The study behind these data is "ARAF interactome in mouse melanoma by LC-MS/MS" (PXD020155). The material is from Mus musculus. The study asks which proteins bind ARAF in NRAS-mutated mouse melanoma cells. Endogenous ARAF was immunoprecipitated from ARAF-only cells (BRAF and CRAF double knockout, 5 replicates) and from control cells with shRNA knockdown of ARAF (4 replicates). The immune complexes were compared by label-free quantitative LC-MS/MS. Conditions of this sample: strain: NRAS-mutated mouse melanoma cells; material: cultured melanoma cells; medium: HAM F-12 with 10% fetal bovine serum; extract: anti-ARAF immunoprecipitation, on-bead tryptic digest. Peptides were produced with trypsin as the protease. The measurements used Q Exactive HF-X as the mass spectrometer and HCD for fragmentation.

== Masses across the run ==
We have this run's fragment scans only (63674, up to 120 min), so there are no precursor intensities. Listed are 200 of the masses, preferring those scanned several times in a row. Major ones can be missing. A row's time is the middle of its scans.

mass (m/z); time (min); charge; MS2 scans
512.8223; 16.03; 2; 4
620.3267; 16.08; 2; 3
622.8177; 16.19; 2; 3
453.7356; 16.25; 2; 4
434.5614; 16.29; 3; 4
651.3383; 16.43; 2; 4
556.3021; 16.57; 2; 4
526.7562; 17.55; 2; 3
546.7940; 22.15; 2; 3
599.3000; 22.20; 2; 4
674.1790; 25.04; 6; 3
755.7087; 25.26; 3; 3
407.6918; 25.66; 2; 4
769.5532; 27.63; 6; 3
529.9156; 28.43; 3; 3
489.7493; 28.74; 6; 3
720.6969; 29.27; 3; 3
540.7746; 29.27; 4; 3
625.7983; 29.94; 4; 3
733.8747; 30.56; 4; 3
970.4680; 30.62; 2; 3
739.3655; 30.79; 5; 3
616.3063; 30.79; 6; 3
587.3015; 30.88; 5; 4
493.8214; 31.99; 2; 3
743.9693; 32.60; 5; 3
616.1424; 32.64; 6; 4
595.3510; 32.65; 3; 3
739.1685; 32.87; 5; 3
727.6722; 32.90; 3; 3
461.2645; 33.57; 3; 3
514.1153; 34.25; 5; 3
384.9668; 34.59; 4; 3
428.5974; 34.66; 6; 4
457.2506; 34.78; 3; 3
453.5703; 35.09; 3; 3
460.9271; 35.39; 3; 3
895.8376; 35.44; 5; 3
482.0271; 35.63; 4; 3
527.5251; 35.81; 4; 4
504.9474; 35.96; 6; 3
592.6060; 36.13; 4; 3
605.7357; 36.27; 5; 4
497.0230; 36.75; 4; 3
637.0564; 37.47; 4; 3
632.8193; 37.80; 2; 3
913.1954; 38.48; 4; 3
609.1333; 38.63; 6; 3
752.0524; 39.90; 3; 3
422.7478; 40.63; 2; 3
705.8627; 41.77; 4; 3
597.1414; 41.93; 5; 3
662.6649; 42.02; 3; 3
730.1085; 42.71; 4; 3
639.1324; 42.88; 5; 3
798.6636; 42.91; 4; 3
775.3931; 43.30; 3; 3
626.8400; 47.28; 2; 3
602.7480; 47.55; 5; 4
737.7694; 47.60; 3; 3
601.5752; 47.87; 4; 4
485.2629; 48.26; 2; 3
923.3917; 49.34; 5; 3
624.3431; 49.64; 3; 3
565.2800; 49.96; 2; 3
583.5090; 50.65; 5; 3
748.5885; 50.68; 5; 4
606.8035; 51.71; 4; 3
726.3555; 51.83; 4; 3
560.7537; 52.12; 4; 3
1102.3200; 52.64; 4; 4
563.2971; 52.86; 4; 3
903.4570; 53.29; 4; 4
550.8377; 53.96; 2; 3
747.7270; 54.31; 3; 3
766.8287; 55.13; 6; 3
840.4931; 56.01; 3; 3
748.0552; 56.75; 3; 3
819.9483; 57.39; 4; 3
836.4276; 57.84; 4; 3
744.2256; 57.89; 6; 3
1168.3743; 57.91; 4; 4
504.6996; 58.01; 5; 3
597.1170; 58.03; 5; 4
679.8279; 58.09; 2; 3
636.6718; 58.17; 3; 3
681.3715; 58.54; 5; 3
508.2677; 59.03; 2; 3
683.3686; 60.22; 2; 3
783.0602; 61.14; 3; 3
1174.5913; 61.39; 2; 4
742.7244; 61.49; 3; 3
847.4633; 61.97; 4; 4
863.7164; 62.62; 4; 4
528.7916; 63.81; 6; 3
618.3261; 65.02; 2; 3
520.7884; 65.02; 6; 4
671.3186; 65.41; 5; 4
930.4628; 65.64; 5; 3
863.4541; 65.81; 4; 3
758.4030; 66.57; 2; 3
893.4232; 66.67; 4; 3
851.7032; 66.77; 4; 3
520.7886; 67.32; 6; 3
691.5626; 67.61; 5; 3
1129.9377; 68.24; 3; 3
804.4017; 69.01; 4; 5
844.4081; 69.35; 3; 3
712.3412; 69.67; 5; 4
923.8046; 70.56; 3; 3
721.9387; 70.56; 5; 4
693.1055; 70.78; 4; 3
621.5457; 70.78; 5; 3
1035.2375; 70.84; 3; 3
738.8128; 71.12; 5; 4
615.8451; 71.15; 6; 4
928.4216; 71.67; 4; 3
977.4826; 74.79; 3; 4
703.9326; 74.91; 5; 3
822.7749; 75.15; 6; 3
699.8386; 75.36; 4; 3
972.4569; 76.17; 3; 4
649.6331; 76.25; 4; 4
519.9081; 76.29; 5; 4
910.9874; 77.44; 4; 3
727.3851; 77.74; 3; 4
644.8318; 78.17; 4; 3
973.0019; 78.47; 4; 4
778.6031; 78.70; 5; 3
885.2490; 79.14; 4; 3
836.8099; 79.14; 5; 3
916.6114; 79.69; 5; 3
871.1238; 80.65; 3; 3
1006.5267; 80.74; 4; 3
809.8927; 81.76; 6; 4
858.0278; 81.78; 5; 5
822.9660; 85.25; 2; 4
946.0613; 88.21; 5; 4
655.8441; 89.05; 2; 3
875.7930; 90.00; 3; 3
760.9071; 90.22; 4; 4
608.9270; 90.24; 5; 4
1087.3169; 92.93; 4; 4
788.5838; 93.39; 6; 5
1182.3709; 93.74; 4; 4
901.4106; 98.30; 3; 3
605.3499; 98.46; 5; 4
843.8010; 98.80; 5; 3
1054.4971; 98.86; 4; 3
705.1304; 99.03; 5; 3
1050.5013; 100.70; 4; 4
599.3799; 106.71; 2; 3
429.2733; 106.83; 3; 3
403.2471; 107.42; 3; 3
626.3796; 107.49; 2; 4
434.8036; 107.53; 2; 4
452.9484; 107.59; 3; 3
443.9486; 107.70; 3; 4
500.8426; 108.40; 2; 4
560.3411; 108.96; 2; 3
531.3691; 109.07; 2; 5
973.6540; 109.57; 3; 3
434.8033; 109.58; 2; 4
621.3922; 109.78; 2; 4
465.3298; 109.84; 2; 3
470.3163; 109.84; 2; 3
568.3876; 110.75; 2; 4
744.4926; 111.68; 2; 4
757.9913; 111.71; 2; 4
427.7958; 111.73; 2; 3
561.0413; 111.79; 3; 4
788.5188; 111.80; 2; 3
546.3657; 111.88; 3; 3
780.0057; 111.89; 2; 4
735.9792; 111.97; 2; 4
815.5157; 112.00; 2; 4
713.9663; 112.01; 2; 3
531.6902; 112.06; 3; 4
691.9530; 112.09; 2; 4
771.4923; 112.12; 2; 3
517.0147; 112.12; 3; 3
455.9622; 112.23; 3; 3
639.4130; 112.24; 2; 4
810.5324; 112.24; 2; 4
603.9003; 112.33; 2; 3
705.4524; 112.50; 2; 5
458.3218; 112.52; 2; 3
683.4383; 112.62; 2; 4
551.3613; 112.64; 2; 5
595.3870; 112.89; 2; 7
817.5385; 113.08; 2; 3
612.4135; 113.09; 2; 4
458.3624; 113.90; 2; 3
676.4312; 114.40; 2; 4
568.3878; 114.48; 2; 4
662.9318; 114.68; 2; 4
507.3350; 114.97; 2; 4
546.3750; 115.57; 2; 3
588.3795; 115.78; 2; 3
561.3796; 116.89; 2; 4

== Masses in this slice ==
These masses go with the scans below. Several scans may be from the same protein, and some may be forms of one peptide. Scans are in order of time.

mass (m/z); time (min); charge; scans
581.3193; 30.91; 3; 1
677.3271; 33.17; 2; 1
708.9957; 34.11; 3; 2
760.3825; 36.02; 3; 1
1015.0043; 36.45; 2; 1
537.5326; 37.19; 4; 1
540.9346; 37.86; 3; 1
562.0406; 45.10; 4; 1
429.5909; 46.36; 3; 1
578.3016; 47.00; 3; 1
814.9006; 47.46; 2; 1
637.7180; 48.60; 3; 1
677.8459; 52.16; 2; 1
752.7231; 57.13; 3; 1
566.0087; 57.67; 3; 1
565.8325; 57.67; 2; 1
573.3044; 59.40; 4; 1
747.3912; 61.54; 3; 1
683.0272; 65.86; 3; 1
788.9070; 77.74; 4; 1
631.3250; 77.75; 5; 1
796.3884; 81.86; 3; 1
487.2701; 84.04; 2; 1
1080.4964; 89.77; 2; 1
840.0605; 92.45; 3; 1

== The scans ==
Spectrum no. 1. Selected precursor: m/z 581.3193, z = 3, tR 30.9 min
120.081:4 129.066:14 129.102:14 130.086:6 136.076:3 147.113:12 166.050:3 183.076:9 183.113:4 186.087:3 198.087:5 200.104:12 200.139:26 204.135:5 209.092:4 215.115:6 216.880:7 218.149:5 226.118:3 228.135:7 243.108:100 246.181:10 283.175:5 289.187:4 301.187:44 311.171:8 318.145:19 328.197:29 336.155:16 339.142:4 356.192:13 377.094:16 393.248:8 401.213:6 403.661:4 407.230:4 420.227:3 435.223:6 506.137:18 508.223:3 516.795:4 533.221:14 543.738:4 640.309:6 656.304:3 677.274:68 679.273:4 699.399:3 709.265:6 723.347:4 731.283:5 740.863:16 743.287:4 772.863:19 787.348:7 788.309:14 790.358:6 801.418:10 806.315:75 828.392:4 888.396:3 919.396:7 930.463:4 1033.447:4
Marked peaks: 801.42 y7; 401.21 y7^2; 930.46 y8 +E; 699.40 b6; 215.12 y4-18^2; 226.12 b2-17
Best hit: NKETLIIEPEKNASR [60%]; or something unlisted [40%]

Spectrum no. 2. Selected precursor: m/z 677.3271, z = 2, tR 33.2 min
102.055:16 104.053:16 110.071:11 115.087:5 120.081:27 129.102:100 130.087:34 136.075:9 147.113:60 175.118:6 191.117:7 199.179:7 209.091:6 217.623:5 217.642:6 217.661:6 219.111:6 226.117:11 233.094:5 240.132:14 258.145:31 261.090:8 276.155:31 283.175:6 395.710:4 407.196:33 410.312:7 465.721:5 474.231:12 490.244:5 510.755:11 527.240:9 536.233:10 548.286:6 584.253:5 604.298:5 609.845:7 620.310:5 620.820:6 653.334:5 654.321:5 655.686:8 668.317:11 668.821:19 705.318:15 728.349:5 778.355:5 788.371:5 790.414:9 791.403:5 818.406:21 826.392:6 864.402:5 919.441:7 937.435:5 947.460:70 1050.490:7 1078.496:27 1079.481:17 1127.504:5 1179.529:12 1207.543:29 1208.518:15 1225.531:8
Marked peaks: 147.11 y1 +K; 276.16 y2 +E; 407.20 y3 +M; 536.23 y4 +E; 864.40 y7 +SQL; 510.76 y8^2 +R; 219.11 b2 +FA; 490.24 b4 +DR; 705.32 b6 +SQ; 818.41 b7 +L; 947.46 b8 +E; 474.23 b8^2; 1078.50 b9 +M; 1207.54 b10 +E; 129.10 y1-18; 130.09 y1-17; 258.15 y2-18; 465.72 b8-17^2; 191.12 a2; 790.41 a7; 668.32 precursor-18^2; 668.82 precursor-17^2; 233.09 internal EM-28; 261.09 internal EM; 102.06 E immonium; 104.05 M immonium; 120.08 F immonium
Best hit: FADRSQLEMEK [99%]

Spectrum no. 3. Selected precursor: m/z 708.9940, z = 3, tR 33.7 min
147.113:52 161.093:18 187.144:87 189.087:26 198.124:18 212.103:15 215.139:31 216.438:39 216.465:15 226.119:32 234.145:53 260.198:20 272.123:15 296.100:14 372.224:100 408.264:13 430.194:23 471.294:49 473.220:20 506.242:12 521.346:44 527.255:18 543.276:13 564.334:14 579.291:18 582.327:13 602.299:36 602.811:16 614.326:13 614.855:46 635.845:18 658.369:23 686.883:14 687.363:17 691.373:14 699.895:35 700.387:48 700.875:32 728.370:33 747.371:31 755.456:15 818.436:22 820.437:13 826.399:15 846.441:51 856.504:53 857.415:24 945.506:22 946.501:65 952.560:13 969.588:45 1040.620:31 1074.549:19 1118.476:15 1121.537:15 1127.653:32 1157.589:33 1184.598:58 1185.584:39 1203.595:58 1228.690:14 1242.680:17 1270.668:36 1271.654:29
Marked peaks: 147.11 y1 +K; 372.22 y3 +PQ; 614.33 y5 +NQ; 728.37 y6 +N; 857.42 y7 +E; 1118.48 y9 +NM(+15.99); 296.10 b2 +KS(+79.97); 506.24 b4 +PL; 1121.54 b10; 198.12 b2-98; 408.26 b4-98; 521.35 b5-98; 602.30 b5-17
Best hit: KS(+79.97)PLIESTANM(+15.99)ENNQPQK [85%]; or something unlisted [15%]

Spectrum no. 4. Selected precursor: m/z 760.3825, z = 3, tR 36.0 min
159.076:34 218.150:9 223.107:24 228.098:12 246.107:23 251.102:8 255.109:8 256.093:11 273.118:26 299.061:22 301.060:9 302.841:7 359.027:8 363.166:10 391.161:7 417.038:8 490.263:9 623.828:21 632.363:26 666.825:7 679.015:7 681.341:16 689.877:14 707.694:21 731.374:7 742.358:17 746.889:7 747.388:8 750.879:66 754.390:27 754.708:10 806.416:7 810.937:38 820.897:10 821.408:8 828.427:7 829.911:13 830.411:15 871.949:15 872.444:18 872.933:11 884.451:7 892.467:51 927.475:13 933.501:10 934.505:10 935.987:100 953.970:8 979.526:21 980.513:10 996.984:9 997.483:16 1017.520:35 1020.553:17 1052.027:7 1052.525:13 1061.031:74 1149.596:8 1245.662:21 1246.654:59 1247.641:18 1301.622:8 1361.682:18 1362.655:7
Marked peaks: 632.36 y5; 979.53 y8 +PYS; 490.26 y8^2; 689.88 y11^2 +DRK; 754.39 y12^2 +E; 810.94 y13^2 +L; 892.47 y14^2 +Y; 935.99 y15^2 +S; 1017.52 y16^2 +Y; 1061.03 y17^2 +S; 707.69 y17^3; 731.37 y18^3 +A; 159.08 b2 +SA; 246.11 b3 +S; 927.48 y15-17^2; 1052.03 y17-18^2; 1052.53 y17-17^2; 228.10 b3-18; 391.16 b4-18; 754.71 precursor-17^3; 223.11 internal SY-28; 251.10 internal SY
Best hit: SASYSYLEDRKPYSSRLEK [99%]

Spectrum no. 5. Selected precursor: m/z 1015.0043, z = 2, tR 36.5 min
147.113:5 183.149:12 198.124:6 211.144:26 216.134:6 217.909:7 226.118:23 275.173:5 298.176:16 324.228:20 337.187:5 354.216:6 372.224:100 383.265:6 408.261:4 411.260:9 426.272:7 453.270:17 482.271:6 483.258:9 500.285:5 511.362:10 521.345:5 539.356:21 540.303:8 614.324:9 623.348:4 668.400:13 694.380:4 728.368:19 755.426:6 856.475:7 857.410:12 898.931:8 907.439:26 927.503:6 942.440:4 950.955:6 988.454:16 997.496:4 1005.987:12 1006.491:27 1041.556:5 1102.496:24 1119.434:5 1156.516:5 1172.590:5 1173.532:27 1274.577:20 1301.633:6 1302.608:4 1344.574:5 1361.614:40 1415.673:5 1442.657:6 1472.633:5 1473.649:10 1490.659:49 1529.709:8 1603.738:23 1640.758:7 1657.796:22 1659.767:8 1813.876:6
Compared with scan 3, the neutral mass is about 95.97 Da lighter. Shared peaks include that scan's y1, y3, y5, y6 and y7.
Marked peaks: 147.11 y1 +K; 275.17 y2 +Q; 372.22 y3 +P; 500.29 y4 +Q; 614.32 y5 +N; 728.37 y6 +N; 857.41 y7 +E; 988.45 y8 +M; 1102.50 y9 +N; 1173.53 y10 +A; 1274.58 y11 +T; 1361.61 y12 +S; 1490.66 y13 +E; 1603.74 y14 +I; 1813.88 y16 +PL; 907.44 y16^2; 950.96 y17^2 +S; 216.13 b2 +KS; 426.27 b4 +PL; 539.36 b5 +I; 668.40 b6 +E; 755.43 b7 +S; 856.48 b8 +T; 927.50 b9 +A; 1041.56 b10 +N; 1172.59 b11 +M; 1301.63 b12 +E; 1415.67 b13 +N; 1529.71 b14 +N; 1657.80 b15 +Q; 354.22 y3-18; 482.27 y4-18; 483.26 y4-17; 1156.52 y10-17; 1344.57 y12-17; 1472.63 y13-18; 1473.65 y13-17; 898.93 y16-17^2; 942.44 y17-17^2; 198.12 b2-18; 408.26 b4-18; 521.35 b5-18; 1640.76 b15-17; 511.36 a5; 1005.99 precursor-18^2; 1006.49 precursor-17^2; 183.15 internal PL-28; 211.14 internal PL; 226.12 internal QP; 298.18 internal SPL; 324.23 internal PLI; 411.26 internal SPLI; 453.27 internal PLIE; 540.30 internal PLIES
Best hit: KSPLIESTANMENNQPQK [99%]

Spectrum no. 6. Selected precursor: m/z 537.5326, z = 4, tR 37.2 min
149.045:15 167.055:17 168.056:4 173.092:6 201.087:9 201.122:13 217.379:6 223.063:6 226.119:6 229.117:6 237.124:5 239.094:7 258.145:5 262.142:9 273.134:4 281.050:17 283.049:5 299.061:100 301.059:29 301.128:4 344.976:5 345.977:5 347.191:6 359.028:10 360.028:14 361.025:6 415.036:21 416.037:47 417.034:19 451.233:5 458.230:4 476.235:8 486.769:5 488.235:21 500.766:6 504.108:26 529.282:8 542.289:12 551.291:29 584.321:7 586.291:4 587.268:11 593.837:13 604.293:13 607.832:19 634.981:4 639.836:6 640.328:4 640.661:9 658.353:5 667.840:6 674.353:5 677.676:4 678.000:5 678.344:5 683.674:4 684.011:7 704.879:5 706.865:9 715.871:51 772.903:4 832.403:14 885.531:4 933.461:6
Marked peaks: 347.19 y3 +AEK; 476.24 y4 +E; 604.29 y5 +Q; 832.40 y7 +DL; 451.23 b8^2; 500.77 b9^2 +V; 551.29 b10^2 +T; 607.83 b11^2 +L; 658.35 b12^2 +T; 715.87 b13^2 +D; 258.15 y2-18; 587.27 y5-17; 542.29 b10-18^2; 706.87 b13-18^2
Best hit: QSRRSTQGVTLTDLQEAEK [99%]

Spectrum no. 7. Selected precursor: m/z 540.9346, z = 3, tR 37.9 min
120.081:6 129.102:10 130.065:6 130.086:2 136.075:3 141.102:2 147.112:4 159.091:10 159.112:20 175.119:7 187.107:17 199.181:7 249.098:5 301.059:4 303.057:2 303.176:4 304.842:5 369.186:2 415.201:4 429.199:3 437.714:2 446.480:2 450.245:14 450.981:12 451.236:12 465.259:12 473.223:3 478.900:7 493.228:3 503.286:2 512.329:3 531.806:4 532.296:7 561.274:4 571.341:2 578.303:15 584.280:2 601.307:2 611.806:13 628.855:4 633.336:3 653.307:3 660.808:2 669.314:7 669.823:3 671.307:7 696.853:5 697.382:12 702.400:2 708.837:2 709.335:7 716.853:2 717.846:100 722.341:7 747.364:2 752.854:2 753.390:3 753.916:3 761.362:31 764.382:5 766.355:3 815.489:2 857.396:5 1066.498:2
Marked peaks: 175.12 y1 +R; 303.18 y2 +Q; 450.25 y3 +F; 578.30 y4 +Q; 764.38 y5 +W; 1066.50 y8 +QSS; 611.81 y9^2 +R; 669.31 y10^2 +D; 717.85 y11^2 +P; 478.90 y11^3; 761.36 y12^2 +S; 187.11 b2 +VS; 561.27 y4-17; 660.81 y10-17^2; 708.84 y11-18^2; 709.34 y11-17^2; 752.85 y12-17^2; 159.11 a2; 369.19 internal PDR; 584.28 internal PDRQS; 671.31 internal PDRQSS; 120.08 F immonium; 159.09 W immonium
Best hit: VSPDRQSSWQFQR [99%]

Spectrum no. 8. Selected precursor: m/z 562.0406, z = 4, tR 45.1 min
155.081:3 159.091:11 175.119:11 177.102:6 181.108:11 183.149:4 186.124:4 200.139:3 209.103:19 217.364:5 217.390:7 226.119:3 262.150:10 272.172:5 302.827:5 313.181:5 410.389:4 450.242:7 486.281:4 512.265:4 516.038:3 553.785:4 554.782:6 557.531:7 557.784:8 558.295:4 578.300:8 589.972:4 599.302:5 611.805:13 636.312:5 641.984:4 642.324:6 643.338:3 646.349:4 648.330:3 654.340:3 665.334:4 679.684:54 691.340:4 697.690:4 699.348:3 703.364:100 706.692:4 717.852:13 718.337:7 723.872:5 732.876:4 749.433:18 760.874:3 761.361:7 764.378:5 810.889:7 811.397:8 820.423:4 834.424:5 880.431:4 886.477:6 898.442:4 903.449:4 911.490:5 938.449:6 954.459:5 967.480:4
Relative to scan 7, the neutral mass is about 624.35 Da heavier. The peaks in common include that scan's y1, y3, y4, y5, y9^2, y11^2 and y12^2.
Marked peaks: 175.12 y1 +R; 450.24 y3 +FQ; 578.30 y4 +Q; 764.38 y5 +W; 938.45 y7 +SS; 611.81 y9^2 +RQ; 717.85 y11^2 +PD; 761.36 y12^2 +S; 810.89 y13^2 +V; 641.98 y15^3 +FR; 679.68 y16^3 +I; 703.36 y17^3 +A; 209.10 b2 +HA; 313.18 b5^2 +IFR; 512.27 b9^2; 654.34 b11^2 +RQ; 834.42 b14^2 +SSW; 898.44 b15^2 +Q; 599.30 b15^3; 648.33 b16^3 +F; 880.43 y14-17^2; 732.88 b13-17^2; 181.11 a2; 557.53 precursor-18^4; 557.78 precursor-17^4; 159.09 W immonium; 642.32 y15^3 iso1; 811.40 y13^2 iso1
Best hit: HAIFRVSPDRQSSWQFQR [99%]

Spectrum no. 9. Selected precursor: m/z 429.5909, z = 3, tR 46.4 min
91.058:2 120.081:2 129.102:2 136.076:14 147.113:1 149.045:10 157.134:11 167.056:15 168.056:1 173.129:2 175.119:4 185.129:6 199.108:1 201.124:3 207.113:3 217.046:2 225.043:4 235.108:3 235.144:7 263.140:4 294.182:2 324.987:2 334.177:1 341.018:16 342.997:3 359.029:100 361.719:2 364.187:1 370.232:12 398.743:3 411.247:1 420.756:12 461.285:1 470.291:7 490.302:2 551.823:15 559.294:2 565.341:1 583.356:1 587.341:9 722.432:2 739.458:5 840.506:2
Marked peaks: 175.12 y1 +R; 739.46 y6; 370.23 y6^2; 840.51 y7 +T; 420.76 y7^2; 470.29 y8^2 +V; 551.82 y9^2 +Y; 587.34 y10^2 +A; 185.13 b2 +LA; 411.25 y3-17; 722.43 y6-17; 361.72 y6-17^2; 461.29 y8-18^2; 157.13 a2; 334.18 internal AYV; 364.19 internal YVT; 136.08 Y immonium
Best hit: LAYVTPTIPRR [99%]

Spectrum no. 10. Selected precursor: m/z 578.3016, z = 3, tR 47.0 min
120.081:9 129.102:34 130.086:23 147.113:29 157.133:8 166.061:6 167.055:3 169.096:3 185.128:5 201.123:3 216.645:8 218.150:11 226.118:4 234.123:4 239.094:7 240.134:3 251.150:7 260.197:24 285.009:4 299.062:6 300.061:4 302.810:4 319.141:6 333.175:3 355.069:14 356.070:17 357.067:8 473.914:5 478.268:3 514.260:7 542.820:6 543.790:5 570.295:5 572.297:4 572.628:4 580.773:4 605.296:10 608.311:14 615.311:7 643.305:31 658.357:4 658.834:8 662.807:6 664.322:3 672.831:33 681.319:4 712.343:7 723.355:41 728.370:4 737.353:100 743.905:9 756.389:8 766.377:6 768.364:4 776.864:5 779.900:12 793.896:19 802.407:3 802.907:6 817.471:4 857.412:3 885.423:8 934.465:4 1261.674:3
Marked peaks: 147.11 y1 +K; 260.20 y2 +L; 473.91 y11^3; 185.13 b2 +AL; 478.27 b8^2; 543.79 b9^2 +M; 608.31 b10^2 +E; 672.83 b11^2 +E; 737.35 b12^2 +E; 793.90 b13^2 +L; 129.10 y1-18; 130.09 y1-17; 766.38 y12-17^2; 664.32 b11-17^2; 157.13 a2; 572.30 precursor-18^3; 572.63 precursor-17^3; 201.12 internal IS
Best hit: ALERRISEMEEELK [99%]

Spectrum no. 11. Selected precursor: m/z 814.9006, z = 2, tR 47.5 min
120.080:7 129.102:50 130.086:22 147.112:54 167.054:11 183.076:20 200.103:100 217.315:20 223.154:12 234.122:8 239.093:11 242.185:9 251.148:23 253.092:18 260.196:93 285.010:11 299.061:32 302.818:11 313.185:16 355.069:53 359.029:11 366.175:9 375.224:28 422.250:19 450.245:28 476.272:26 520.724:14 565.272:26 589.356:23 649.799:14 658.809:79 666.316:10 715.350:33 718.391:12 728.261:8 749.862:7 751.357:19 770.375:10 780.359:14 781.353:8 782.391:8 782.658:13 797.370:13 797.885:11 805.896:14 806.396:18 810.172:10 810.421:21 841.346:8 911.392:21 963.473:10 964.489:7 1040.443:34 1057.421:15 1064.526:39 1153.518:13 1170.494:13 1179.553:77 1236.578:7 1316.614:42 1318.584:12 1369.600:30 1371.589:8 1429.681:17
Marked peaks: 147.11 y1 +K; 260.20 y2 +L; 375.22 y3 +D; 476.27 y4 +T; 589.36 y5 +L; 718.39 y6 +E; 963.47 y8 +NM; 1064.53 y9 +T; 1179.55 y10 +D; 1316.61 y11 +H; 658.81 y11^2; 1429.68 y12 +L; 715.35 y12^2; 200.10 b2 +AQ; 313.19 b3 +L; 450.25 b4 +H; 565.27 b5 +D; 666.32 b6 +T; 780.36 b7 +N; 911.39 b8 +M; 1040.44 b9 +E; 520.72 b9^2; 1153.52 b10 +L; 1369.60 b12 +TD; 129.10 y1-18; 130.09 y1-17; 242.19 y2-18; 649.80 y11-18^2; 770.38 y13-18^2; 183.08 b2-17; 1236.58 b11-18; 422.25 a4; 805.90 precursor-18^2; 806.40 precursor-17^2; 223.15 internal LH-28; 251.15 internal LH; 253.09 internal HD; 366.18 internal LHD
Best hit: AQLHDTNMELTDLK [99%]

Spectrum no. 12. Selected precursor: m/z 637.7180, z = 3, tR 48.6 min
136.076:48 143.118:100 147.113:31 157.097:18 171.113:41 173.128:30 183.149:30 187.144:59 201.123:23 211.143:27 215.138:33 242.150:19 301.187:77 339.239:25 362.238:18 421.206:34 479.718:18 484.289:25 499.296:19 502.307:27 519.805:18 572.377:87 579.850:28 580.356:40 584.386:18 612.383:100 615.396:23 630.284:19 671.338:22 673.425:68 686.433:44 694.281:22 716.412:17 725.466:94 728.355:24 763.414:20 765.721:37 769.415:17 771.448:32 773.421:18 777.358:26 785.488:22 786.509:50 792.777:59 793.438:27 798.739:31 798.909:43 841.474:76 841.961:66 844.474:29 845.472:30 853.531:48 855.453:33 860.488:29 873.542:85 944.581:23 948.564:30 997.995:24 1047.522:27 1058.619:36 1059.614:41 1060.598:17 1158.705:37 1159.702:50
Marked peaks: 147.11 y1 +K; 362.24 y3 +KS; 572.38 y5 +PI; 673.43 y6 +T; 786.51 y7 +I; 873.54 y8 +S; 944.58 y9 +A; 1058.62 y10 +N; 499.30 b4; 612.38 b5 +I; 725.47 b6 +L; 853.53 b7 +Q; 484.29 b8^2 +N; 519.81 b9^2 +A; 584.39 a5; 339.24 internal PIK; 1059.61 y10 iso1
Best hit: QRITILQNASITPIKSK [99%]

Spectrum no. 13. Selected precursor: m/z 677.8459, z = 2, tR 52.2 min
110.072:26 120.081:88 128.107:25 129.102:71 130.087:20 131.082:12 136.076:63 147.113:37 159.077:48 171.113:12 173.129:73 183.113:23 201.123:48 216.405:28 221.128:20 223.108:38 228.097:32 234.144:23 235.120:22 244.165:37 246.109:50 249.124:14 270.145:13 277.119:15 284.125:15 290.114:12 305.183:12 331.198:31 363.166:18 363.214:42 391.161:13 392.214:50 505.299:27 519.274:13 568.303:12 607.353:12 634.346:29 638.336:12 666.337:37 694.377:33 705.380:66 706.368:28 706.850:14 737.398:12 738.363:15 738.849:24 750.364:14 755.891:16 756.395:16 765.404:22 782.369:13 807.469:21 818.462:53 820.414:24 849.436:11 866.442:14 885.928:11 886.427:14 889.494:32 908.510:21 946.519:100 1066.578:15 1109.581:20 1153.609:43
Marked peaks: 147.11 y1 +K; 234.14 y2 +S; 305.18 y3 +A; 392.21 y4 +S; 505.30 y5 +I; 634.35 y6 +E; 705.38 y7 +A; 818.46 y8 +L; 889.49 y9 +A; 946.52 y10 +G; 1109.58 y11 +Y; 159.08 b2 +TG; 246.11 b3 +S; 129.10 y1-18; 130.09 y1-17; 228.10 b3-18; 391.16 b4-18; 131.08 a2; 136.08 Y immonium
Best hit: TGSYGALAEISASK [99%]
Probably co-isolated: VTSGTTLSYLSPK, 2+, precursor 677.37. Ions: 201.12 b2; 244.17 y2; 331.20 y3; 694.38 y6; 908.51 y8; 1066.58 y10; 1153.61 y11

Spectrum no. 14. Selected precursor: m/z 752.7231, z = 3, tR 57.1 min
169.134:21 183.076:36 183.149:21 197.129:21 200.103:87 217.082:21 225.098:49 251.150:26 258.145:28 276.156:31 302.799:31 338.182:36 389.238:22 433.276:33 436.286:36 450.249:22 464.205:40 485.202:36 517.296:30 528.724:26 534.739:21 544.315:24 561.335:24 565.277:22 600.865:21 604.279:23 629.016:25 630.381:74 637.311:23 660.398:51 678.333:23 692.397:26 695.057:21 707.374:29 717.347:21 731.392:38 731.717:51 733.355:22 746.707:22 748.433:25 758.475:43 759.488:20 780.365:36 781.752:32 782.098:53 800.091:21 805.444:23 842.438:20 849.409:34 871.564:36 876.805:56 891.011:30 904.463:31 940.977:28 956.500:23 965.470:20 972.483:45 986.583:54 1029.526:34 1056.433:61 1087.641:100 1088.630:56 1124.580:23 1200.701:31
Against scan 11, the neutral mass is about 627.36 Da heavier. Shared peaks include scan 11's b2, b4, b5 and b7. Shifted by that mass, divided by the ion's charge: that scan's y11^2 to 972.48 (y16^2 here).
Marked peaks: 276.16 y2 +EK; 389.24 y3 +L; 517.30 y4 +Q; 630.38 y5 +L; 758.48 y6 +K; 871.56 y7 +L; 436.29 y7^2; 986.58 y8 +D; 1087.64 y9 +T; 544.32 y9^2; 1200.70 y10 +L; 600.87 y10^2; 972.48 y16^2; 200.10 b2 +AQ; 450.25 b4 +LH; 565.28 b5 +D; 780.37 b7 +TN; 464.21 b8^2 +M(+15.99); 1056.43 b9 +E; 528.72 b9^2; 258.15 y2-18; 183.08 b2-17; 731.39 precursor-64^3; 746.71 precursor-18^3; 217.08 internal DT; 251.15 internal LH
Best hit: AQLHDTNM(+15.99)ELTDLKLQLEK [99%]

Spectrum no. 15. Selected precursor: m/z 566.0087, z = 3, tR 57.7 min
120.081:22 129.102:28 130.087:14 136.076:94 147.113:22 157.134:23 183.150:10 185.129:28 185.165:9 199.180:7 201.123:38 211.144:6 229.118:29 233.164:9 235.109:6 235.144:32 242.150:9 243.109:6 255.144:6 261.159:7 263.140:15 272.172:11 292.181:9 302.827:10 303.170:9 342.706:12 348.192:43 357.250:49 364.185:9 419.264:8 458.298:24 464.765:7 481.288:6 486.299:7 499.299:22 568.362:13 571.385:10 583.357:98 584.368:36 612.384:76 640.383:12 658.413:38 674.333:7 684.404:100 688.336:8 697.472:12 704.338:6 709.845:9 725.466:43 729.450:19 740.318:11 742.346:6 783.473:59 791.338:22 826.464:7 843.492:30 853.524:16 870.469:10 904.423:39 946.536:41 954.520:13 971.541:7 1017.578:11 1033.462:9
Against scan 12, the neutral mass is about 215.13 Da lighter. Recurring here: scan 12's b4, b5, b6, b7 and y1. Shifted by that mass: scan 12's y5 to 357.25 (y3 here), y6 to 458.30 (y4 here), y7 to 571.39 (y5 here), y8 to 658.41 (y6 here), y9 to 729.45 (y7 here).
Marked peaks: 147.11 y1 +K; 357.25 y3 +PI; 458.30 y4 +T; 571.39 y5 +I; 658.41 y6 +S; 729.45 y7 +A; 843.49 y8 +N; 499.30 b4; 612.38 b5 +I; 725.47 b6 +L; 853.52 b7 +Q; 129.10 y1-18; 130.09 y1-17; 826.46 y8-17; 954.52 y9-17; 481.29 b4-18; 697.47 a6
Best hit: QRITILQNASITPIK [99%]
Probably co-isolated: LAYVTPTIPR, 2+, precursor 565.83. Ions: 185.13 b2; 272.17 y2; 348.19 b3; 583.36 y5; 684.40 y6; 783.47 y7; 946.54 y8; 1017.58 y9

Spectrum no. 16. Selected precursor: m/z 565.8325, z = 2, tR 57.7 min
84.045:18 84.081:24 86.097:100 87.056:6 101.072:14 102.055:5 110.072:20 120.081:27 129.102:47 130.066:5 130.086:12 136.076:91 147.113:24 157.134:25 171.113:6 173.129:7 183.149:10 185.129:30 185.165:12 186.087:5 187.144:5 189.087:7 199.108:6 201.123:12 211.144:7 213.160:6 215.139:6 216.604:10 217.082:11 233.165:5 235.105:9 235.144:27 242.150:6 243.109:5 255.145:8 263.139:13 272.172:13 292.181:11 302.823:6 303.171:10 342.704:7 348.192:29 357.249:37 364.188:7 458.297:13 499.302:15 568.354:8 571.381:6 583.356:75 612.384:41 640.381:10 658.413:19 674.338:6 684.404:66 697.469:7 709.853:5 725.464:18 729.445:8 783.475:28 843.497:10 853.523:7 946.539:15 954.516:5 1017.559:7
Against scan 9, this peptide measures about 156.10 Da lighter. Recurring here: that scan's b2. Shifted by that mass, divided by the ion's charge: scan 9's y6 to 583.36 (y5 here), y6^2 to 292.18 (y5^2 here), y7 to 684.40 (y6 here), y7^2 to 342.70 (y6^2 here).
Marked peaks: 272.17 y2 +PR; 583.36 y5 +PTI; 292.18 y5^2; 684.40 y6 +T; 342.70 y6^2; 783.48 y7 +V; 946.54 y8 +Y; 185.13 b2 +LA; 348.19 b3 +Y; 255.15 y2-17; 157.13 a2; 171.11 internal TP-28; 173.13 internal VT-28; 183.15 internal IP-28; 187.14 internal TI-28; 199.11 internal TP; 201.12 internal VT; 211.14 internal IP; 215.14 internal TI; 235.14 internal YV-28; 263.14 internal YV; 364.19 internal YVT; 86.10 L/I immonium; 136.08 Y immonium
Best hit: LAYVTPTIPR [99%]
Probably co-isolated: QRITILQNASITPIK, 3+, precursor 566.01. Ions: 147.11 y1; 357.25 y3; 458.30 y4; 499.30 b4; 571.38 y5; 612.38 b5; 658.41 y6; 725.46 b6; 729.45 y7; 843.50 y8; 853.52 b7

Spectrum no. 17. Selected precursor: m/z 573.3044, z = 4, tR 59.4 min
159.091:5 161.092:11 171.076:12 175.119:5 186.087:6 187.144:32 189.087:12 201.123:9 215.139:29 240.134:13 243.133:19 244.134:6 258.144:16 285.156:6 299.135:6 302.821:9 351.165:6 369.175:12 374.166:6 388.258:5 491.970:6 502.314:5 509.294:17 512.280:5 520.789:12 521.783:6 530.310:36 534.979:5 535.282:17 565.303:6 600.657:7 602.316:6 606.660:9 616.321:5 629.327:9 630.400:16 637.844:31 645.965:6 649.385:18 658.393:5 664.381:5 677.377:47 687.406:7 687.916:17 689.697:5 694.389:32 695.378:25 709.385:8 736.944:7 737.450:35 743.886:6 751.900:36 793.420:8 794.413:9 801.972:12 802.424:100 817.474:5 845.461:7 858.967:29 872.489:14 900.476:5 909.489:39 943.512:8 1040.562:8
Marked peaks: 175.12 y1 +R; 509.29 y9^2; 637.84 y11^2 +QE; 694.39 y12^2 +L; 751.90 y13^2 +D; 802.42 y14^2 +T; 535.28 y14^3; 858.97 y15^2 +L; 909.49 y16^2 +T; 606.66 y16^3; 189.09 b2 +ST; 374.17 b4 +QG; 565.30 y10-17^2; 629.33 y11-17^2; 793.42 y14-18^2; 171.08 b2-18; 299.14 b3-18; 161.09 a2; 186.09 internal QG; 187.14 internal TL-28; 201.12 internal VT; 215.14 internal TL; 240.13 internal EK-18; 258.14 internal EK; 285.16 internal QGV
Best hit: STQGVTLTDLQEAEKTIGRSR [99%]

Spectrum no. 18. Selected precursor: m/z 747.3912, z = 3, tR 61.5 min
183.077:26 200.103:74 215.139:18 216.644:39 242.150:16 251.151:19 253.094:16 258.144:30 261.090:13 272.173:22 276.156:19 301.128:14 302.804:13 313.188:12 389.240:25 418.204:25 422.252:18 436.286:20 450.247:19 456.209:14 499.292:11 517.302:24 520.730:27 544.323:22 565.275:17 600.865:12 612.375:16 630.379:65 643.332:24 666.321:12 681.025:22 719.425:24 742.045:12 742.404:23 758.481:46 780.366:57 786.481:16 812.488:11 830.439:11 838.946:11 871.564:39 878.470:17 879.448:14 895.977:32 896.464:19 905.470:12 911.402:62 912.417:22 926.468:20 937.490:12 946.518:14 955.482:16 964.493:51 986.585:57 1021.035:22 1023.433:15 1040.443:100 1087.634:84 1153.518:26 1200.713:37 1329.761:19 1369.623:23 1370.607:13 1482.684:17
Relative to scan 14, this peptide measures about 16.00 Da lighter. Recurring here: that scan's y6, y7, y7^2, y8, y9, y9^2, y10 and y10^2. Shifted by that mass, divided by the ion's charge: that scan's b8^2 to 456.21, b9 to 1040.44, b9^2 to 520.73, y16^2 to 964.49.
Marked peaks: 276.16 y2 +EK; 389.24 y3 +L; 517.30 y4 +Q; 630.38 y5 +L; 758.48 y6 +K; 871.56 y7 +L; 436.29 y7^2; 986.59 y8 +D; 1087.63 y9 +T; 544.32 y9^2; 1200.71 y10 +L; 600.87 y10^2; 1329.76 y11 +E; 895.98 y15^2; 964.49 y16^2 +H; 643.33 y16^3; 1021.04 y17^2 +L; 681.03 y17^3; 200.10 b2 +AQ; 313.19 b3 +L; 450.25 b4 +H; 565.28 b5 +D; 666.32 b6 +T; 780.37 b7 +N; 911.40 b8 +M; 456.21 b8^2; 1040.44 b9 +E; 520.73 b9^2; 1153.52 b10 +L; 1369.62 b12 +TD; 1482.68 b13 +L; 926.47 b16^2 +KLQ; 258.14 y2-18; 499.29 y4-18; 612.38 y5-18; 955.48 y16-18^2; 183.08 b2-17; 1023.43 b9-17; 422.25 a4; 215.14 internal LT; 242.15 internal QL; 251.15 internal LH; 253.09 internal HD; 261.09 internal ME
Best hit: AQLHDTNMELTDLKLQLEK [99%]

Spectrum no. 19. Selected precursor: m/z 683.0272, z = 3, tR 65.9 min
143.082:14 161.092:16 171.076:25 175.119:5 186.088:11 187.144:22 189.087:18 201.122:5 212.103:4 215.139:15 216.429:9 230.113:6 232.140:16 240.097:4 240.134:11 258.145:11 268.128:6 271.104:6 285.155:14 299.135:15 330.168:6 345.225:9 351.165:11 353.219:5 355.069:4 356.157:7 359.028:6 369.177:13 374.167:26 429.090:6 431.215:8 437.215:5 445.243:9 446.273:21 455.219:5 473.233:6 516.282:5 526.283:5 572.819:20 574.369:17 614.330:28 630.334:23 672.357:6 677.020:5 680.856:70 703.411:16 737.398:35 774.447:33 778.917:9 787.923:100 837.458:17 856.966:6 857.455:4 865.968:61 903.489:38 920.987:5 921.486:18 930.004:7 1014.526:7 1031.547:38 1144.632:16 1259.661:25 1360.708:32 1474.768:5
Compared with scan 17, the neutral mass is about 243.13 Da lighter. The peaks in common include scan 17's b2, b4 and y1. Shifted by that mass, divided by the ion's charge: that scan's y11^2 to 516.28 (y9^2 here), y12^2 to 572.82 (y10^2 here), y13^2 to 630.33 (y11^2 here), y14^2 to 680.86 (y12^2 here), y15^2 to 737.40 (y13^2 here).
Marked peaks: 175.12 y1 +R; 232.14 y2 +G; 345.23 y3 +I; 446.27 y4 +T; 574.37 y5 +K; 703.41 y6 +E; 774.45 y7 +A; 903.49 y8 +E; 1031.55 y9 +Q; 516.28 y9^2; 1144.63 y10 +L; 572.82 y10^2; 1259.66 y11 +D; 630.33 y11^2; 1360.71 y12 +T; 680.86 y12^2; 737.40 y13^2 +L; 787.92 y14^2 +T; 837.46 y15^2 +V; 865.97 y16^2 +G; 930.00 y17^2 +Q; 189.09 b2 +ST; 374.17 b4 +QG; 473.23 b5 +V; 1014.53 y9-17; 778.92 y14-18^2; 856.97 y16-18^2; 857.46 y16-17^2; 920.99 y17-18^2; 921.49 y17-17^2; 171.08 b2-18; 299.14 b3-18; 356.16 b4-18; 161.09 a2; 445.24 a5; 677.02 precursor-18^3; 186.09 internal QG; 187.14 internal TL-28; 201.12 internal VT; 212.10 internal TQ-18; 215.14 internal TL; 230.11 internal TQ; 240.13 internal EK-18; 258.15 internal EK; 285.16 internal QGV; 330.17 internal LTD; 431.22 internal TLTD
Best hit: STQGVTLTDLQEAEKTIGR [99%]

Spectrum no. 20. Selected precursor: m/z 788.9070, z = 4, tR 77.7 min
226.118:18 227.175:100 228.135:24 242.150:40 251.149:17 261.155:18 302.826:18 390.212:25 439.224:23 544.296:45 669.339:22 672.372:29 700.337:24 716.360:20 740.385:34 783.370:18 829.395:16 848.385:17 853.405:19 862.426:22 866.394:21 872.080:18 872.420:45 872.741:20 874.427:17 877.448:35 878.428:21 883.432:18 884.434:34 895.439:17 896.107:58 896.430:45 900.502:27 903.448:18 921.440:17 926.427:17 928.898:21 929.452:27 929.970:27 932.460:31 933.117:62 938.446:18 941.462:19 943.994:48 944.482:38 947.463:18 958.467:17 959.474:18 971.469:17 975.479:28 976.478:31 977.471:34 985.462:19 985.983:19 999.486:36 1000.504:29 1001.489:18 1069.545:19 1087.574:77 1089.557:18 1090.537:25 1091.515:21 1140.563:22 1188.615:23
Marked peaks: 390.21 y3 +WGK; 669.34 y6 +AAH; 740.39 y7 +A; 877.45 y8 +H; 439.22 y8^2; 544.30 y10^2 +PL; 1188.62 y11 +T; 716.36 y13^2 +GW; 1090.54 y19^2; 872.08 y23^3; 938.45 y25^3 +QA; 227.18 b2 +LL; 1087.57 b10; 872.42 y23^3 iso1
Best hit: LLIQAGYDVNIKDYDGWTPLHAAAHWGK [90%]

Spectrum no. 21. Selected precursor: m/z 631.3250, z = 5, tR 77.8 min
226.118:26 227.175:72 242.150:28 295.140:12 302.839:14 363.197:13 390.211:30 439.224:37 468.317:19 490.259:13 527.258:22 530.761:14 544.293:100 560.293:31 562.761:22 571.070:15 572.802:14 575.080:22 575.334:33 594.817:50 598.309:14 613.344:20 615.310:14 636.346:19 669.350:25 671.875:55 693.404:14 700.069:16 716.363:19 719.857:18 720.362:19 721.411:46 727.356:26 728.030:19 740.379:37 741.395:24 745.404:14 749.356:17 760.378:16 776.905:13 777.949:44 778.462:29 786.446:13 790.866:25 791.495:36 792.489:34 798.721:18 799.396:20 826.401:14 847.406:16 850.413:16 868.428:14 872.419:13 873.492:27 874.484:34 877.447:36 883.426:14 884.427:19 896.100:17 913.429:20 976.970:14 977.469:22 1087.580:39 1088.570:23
The same neutral mass as scan 20, in a different charge state and at about the same time. Recurring here: that scan's b10, y3, y6, y7, y8, y8^2, y10^2 and y13^2.
Marked peaks: 390.21 y3 +WGK; 598.31 y5 +AH; 669.35 y6 +A; 740.38 y7 +A; 877.45 y8 +H; 439.22 y8^2; 544.29 y10^2 +PL; 363.20 y10^3; 594.82 y11^2 +T; 716.36 y13^2 +GW; 976.97 y17^2; 727.36 y19^3 +NI; 760.38 y20^3 +V; 798.72 y21^3 +D; 227.18 b2 +LL; 468.32 b4 +IQ; 874.48 b8; 1087.58 b10 +VN; 977.47 y17^2 iso1
Best hit: LLIQAGYDVNIKDYDGWTPLHAAAHWGK [99%]

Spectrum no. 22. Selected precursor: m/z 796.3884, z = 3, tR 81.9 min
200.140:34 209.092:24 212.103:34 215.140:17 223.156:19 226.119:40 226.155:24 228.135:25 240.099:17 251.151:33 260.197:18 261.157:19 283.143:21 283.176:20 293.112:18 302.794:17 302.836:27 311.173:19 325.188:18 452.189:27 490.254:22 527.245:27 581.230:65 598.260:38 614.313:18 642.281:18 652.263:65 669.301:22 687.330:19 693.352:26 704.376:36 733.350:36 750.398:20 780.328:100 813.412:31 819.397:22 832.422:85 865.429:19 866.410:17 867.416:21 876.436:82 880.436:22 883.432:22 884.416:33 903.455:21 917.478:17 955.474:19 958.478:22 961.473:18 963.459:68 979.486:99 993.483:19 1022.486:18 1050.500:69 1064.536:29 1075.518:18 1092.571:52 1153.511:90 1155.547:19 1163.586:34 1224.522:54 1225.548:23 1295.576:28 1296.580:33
Marked peaks: 260.20 y2 +LK; 704.38 y6; 819.40 y7 +D; 876.44 y8 +G; 963.46 y9 +S; 1050.50 y10 +S; 1153.51 y11 +C; 1224.52 y12 +A; 1295.58 y13 +A; 733.35 b7; 832.42 b8 +V; 979.49 b9 +F; 490.25 b9^2; 1092.57 b10 +L; 883.43 y18-17^2; 961.47 b9-18; 884.42 b18-17^2; 228.14 internal GAV; 261.16 internal FL; 1296.58 y13 iso1
Best hit: VKFDDGAVFLAACSSGDTDEVLK [99%]

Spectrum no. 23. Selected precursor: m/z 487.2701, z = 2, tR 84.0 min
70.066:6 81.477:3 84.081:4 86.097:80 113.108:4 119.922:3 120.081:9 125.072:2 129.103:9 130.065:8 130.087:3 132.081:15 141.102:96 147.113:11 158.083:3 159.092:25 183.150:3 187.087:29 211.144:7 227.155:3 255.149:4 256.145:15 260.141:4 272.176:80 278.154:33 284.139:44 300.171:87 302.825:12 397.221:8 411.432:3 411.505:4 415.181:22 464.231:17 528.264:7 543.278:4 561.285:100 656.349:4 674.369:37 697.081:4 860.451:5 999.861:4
Marked peaks: 147.11 y1 +K; 278.15 y2 +M; 464.23 y3 +W; 561.29 y4 +P; 674.37 y5 +I; 860.45 y6 +W; 300.17 b2 +LW; 129.10 y1-18; 130.09 y1-17; 260.14 y2-18; 543.28 y4-18; 272.18 a2; 183.15 internal IP-28; 211.14 internal IP; 256.15 internal PW-28; 284.14 internal PW; 397.22 internal WIP; 415.18 internal PWM; 528.26 internal IPWM; 70.07 P immonium; 84.08 K-17 immonium; 86.10 L/I immonium; 159.09 W immonium
Best hit: LWIPWMK [99%]

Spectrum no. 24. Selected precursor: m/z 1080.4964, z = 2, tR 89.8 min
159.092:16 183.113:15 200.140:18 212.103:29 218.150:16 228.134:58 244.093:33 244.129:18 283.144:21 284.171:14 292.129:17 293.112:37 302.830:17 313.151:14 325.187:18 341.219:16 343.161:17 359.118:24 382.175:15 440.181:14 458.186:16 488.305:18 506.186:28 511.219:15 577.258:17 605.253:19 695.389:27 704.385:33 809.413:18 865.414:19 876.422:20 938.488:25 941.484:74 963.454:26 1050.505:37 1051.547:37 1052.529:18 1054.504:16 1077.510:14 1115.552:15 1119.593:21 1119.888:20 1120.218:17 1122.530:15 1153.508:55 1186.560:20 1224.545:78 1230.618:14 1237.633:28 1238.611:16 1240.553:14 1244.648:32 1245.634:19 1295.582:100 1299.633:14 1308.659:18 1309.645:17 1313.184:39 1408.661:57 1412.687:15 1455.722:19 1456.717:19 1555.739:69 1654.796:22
Relative to scan 22, the neutral mass is about 227.17 Da lighter. The peaks in common include scan 22's y6, y8, y9, y10, y11, y12 and y13. Moved by the same mass: that scan's b7 to 506.19 (b5 here), b8 to 605.25 (b6 here), b10 to 865.41 (b8 here).
Marked peaks: 488.31 y4; 704.39 y6 +TD; 876.42 y8 +GD; 963.45 y9 +S; 1050.51 y10 +S; 1153.51 y11 +C; 577.26 y11^2; 1224.55 y12 +A; 1295.58 y13 +A; 1408.66 y14 +L; 1555.74 y15 +F; 1654.80 y16 +V; 506.19 b5; 605.25 b6 +V; 865.41 b8 +FL; 228.13 internal GAV; 244.09 internal DGA; 343.16 internal DGAV; 359.12 internal DDGA
Best hit: FDDGAVFLAACSSGDTDEVLK [99%]

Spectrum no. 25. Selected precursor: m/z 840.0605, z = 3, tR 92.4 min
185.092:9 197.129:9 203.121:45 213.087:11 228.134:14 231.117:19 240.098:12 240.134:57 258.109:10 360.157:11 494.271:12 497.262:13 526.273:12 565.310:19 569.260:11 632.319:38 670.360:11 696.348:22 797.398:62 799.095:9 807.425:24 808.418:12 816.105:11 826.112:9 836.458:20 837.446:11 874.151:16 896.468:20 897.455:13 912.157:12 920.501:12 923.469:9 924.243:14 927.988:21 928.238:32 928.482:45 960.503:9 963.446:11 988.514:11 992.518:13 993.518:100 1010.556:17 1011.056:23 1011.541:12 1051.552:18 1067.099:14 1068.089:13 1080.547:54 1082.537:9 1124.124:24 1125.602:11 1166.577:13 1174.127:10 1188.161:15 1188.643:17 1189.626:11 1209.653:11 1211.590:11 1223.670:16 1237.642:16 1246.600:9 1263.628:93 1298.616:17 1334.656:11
Marked peaks: 494.27 y4; 565.31 y5 +A; 696.35 y6 +M; 797.40 y7 +T; 896.47 y8 +V; 993.52 y9 +P; 497.26 y9^2; 1080.55 y10 +S; 1211.59 y11 +M; 1298.62 y12 +S; 963.45 b9; 258.11 b3-18
Best hit: SSTESLMNLEQSMSPVTMATFAR [90%]

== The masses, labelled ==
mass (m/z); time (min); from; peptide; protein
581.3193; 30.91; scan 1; NKETLIIEPEKNASR (uncertain); Ppp1r12a, if the peptide is right
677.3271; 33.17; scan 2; FADRSQLEMEK; Ppp1r12a
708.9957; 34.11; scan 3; KS(+79.97)PLIESTANM(+15.99)ENNQPQK; Ppp1r12a
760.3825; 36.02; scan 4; SASYSYLEDRKPYSSRLEK; Ppp1r12a
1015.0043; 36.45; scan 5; KSPLIESTANMENNQPQK; Ppp1r12a
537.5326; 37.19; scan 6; QSRRSTQGVTLTDLQEAEK; Ppp1r12a
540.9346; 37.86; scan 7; VSPDRQSSWQFQR; Filip1l
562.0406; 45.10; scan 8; HAIFRVSPDRQSSWQFQR; Filip1l
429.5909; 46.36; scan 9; LAYVTPTIPRR; Ppp1r12a
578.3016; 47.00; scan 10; ALERRISEMEEELK; Ppp1r12a
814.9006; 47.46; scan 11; AQLHDTNMELTDLK; Ppp1r12a
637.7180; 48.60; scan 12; QRITILQNASITPIKSK; Filip1l
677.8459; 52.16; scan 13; TGSYGALAEISASK; Ppp1r12a
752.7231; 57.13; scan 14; AQLHDTNM(+15.99)ELTDLKLQLEK; Ppp1r12a
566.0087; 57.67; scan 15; QRITILQNASITPIK; Filip1l
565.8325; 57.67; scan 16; LAYVTPTIPR; Ppp1r12a
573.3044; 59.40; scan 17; STQGVTLTDLQEAEKTIGRSR; Ppp1r12a
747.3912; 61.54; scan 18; AQLHDTNMELTDLKLQLEK; Ppp1r12a
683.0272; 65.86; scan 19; STQGVTLTDLQEAEKTIGR; Ppp1r12a
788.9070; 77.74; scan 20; LLIQAGYDVNIKDYDGWTPLHAAAHWGK; Ppp1r12a
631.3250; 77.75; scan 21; LLIQAGYDVNIKDYDGWTPLHAAAHWGK; Ppp1r12a
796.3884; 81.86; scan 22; VKFDDGAVFLAACSSGDTDEVLK; Ppp1r12a
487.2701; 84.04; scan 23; LWIPWMK; Filip1l
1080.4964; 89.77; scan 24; FDDGAVFLAACSSGDTDEVLK; Ppp1r12a
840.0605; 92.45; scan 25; SSTESLMNLEQSMSPVTMATFAR; Filip1l

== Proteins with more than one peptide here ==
- Scans 2, 3, 4, 5, 6, 9, 10, 11, 13, 14, 16, 17, 18, 19, 20, 21, 22 and 24: 15 peptides of Protein phosphatase 1 regulatory subunit 12A (Ppp1r12a, Q9DBR7). These scans cover residues 36-58, 217-244, 298-315, 443-456, 494-504, 689-713, 907-925, 947-965, 973-983 and 988-1001 of its 1029 residues. Scan 1 may belong here too.
- Scans 7, 8, 12, 15, 23 and 25: 6 peptides of Filamin A-interacting protein 1-like (Filip1l, Q6P6L0). These scans cover residues 859-865, 942-981 and 1027-1044 of its 1131 residues.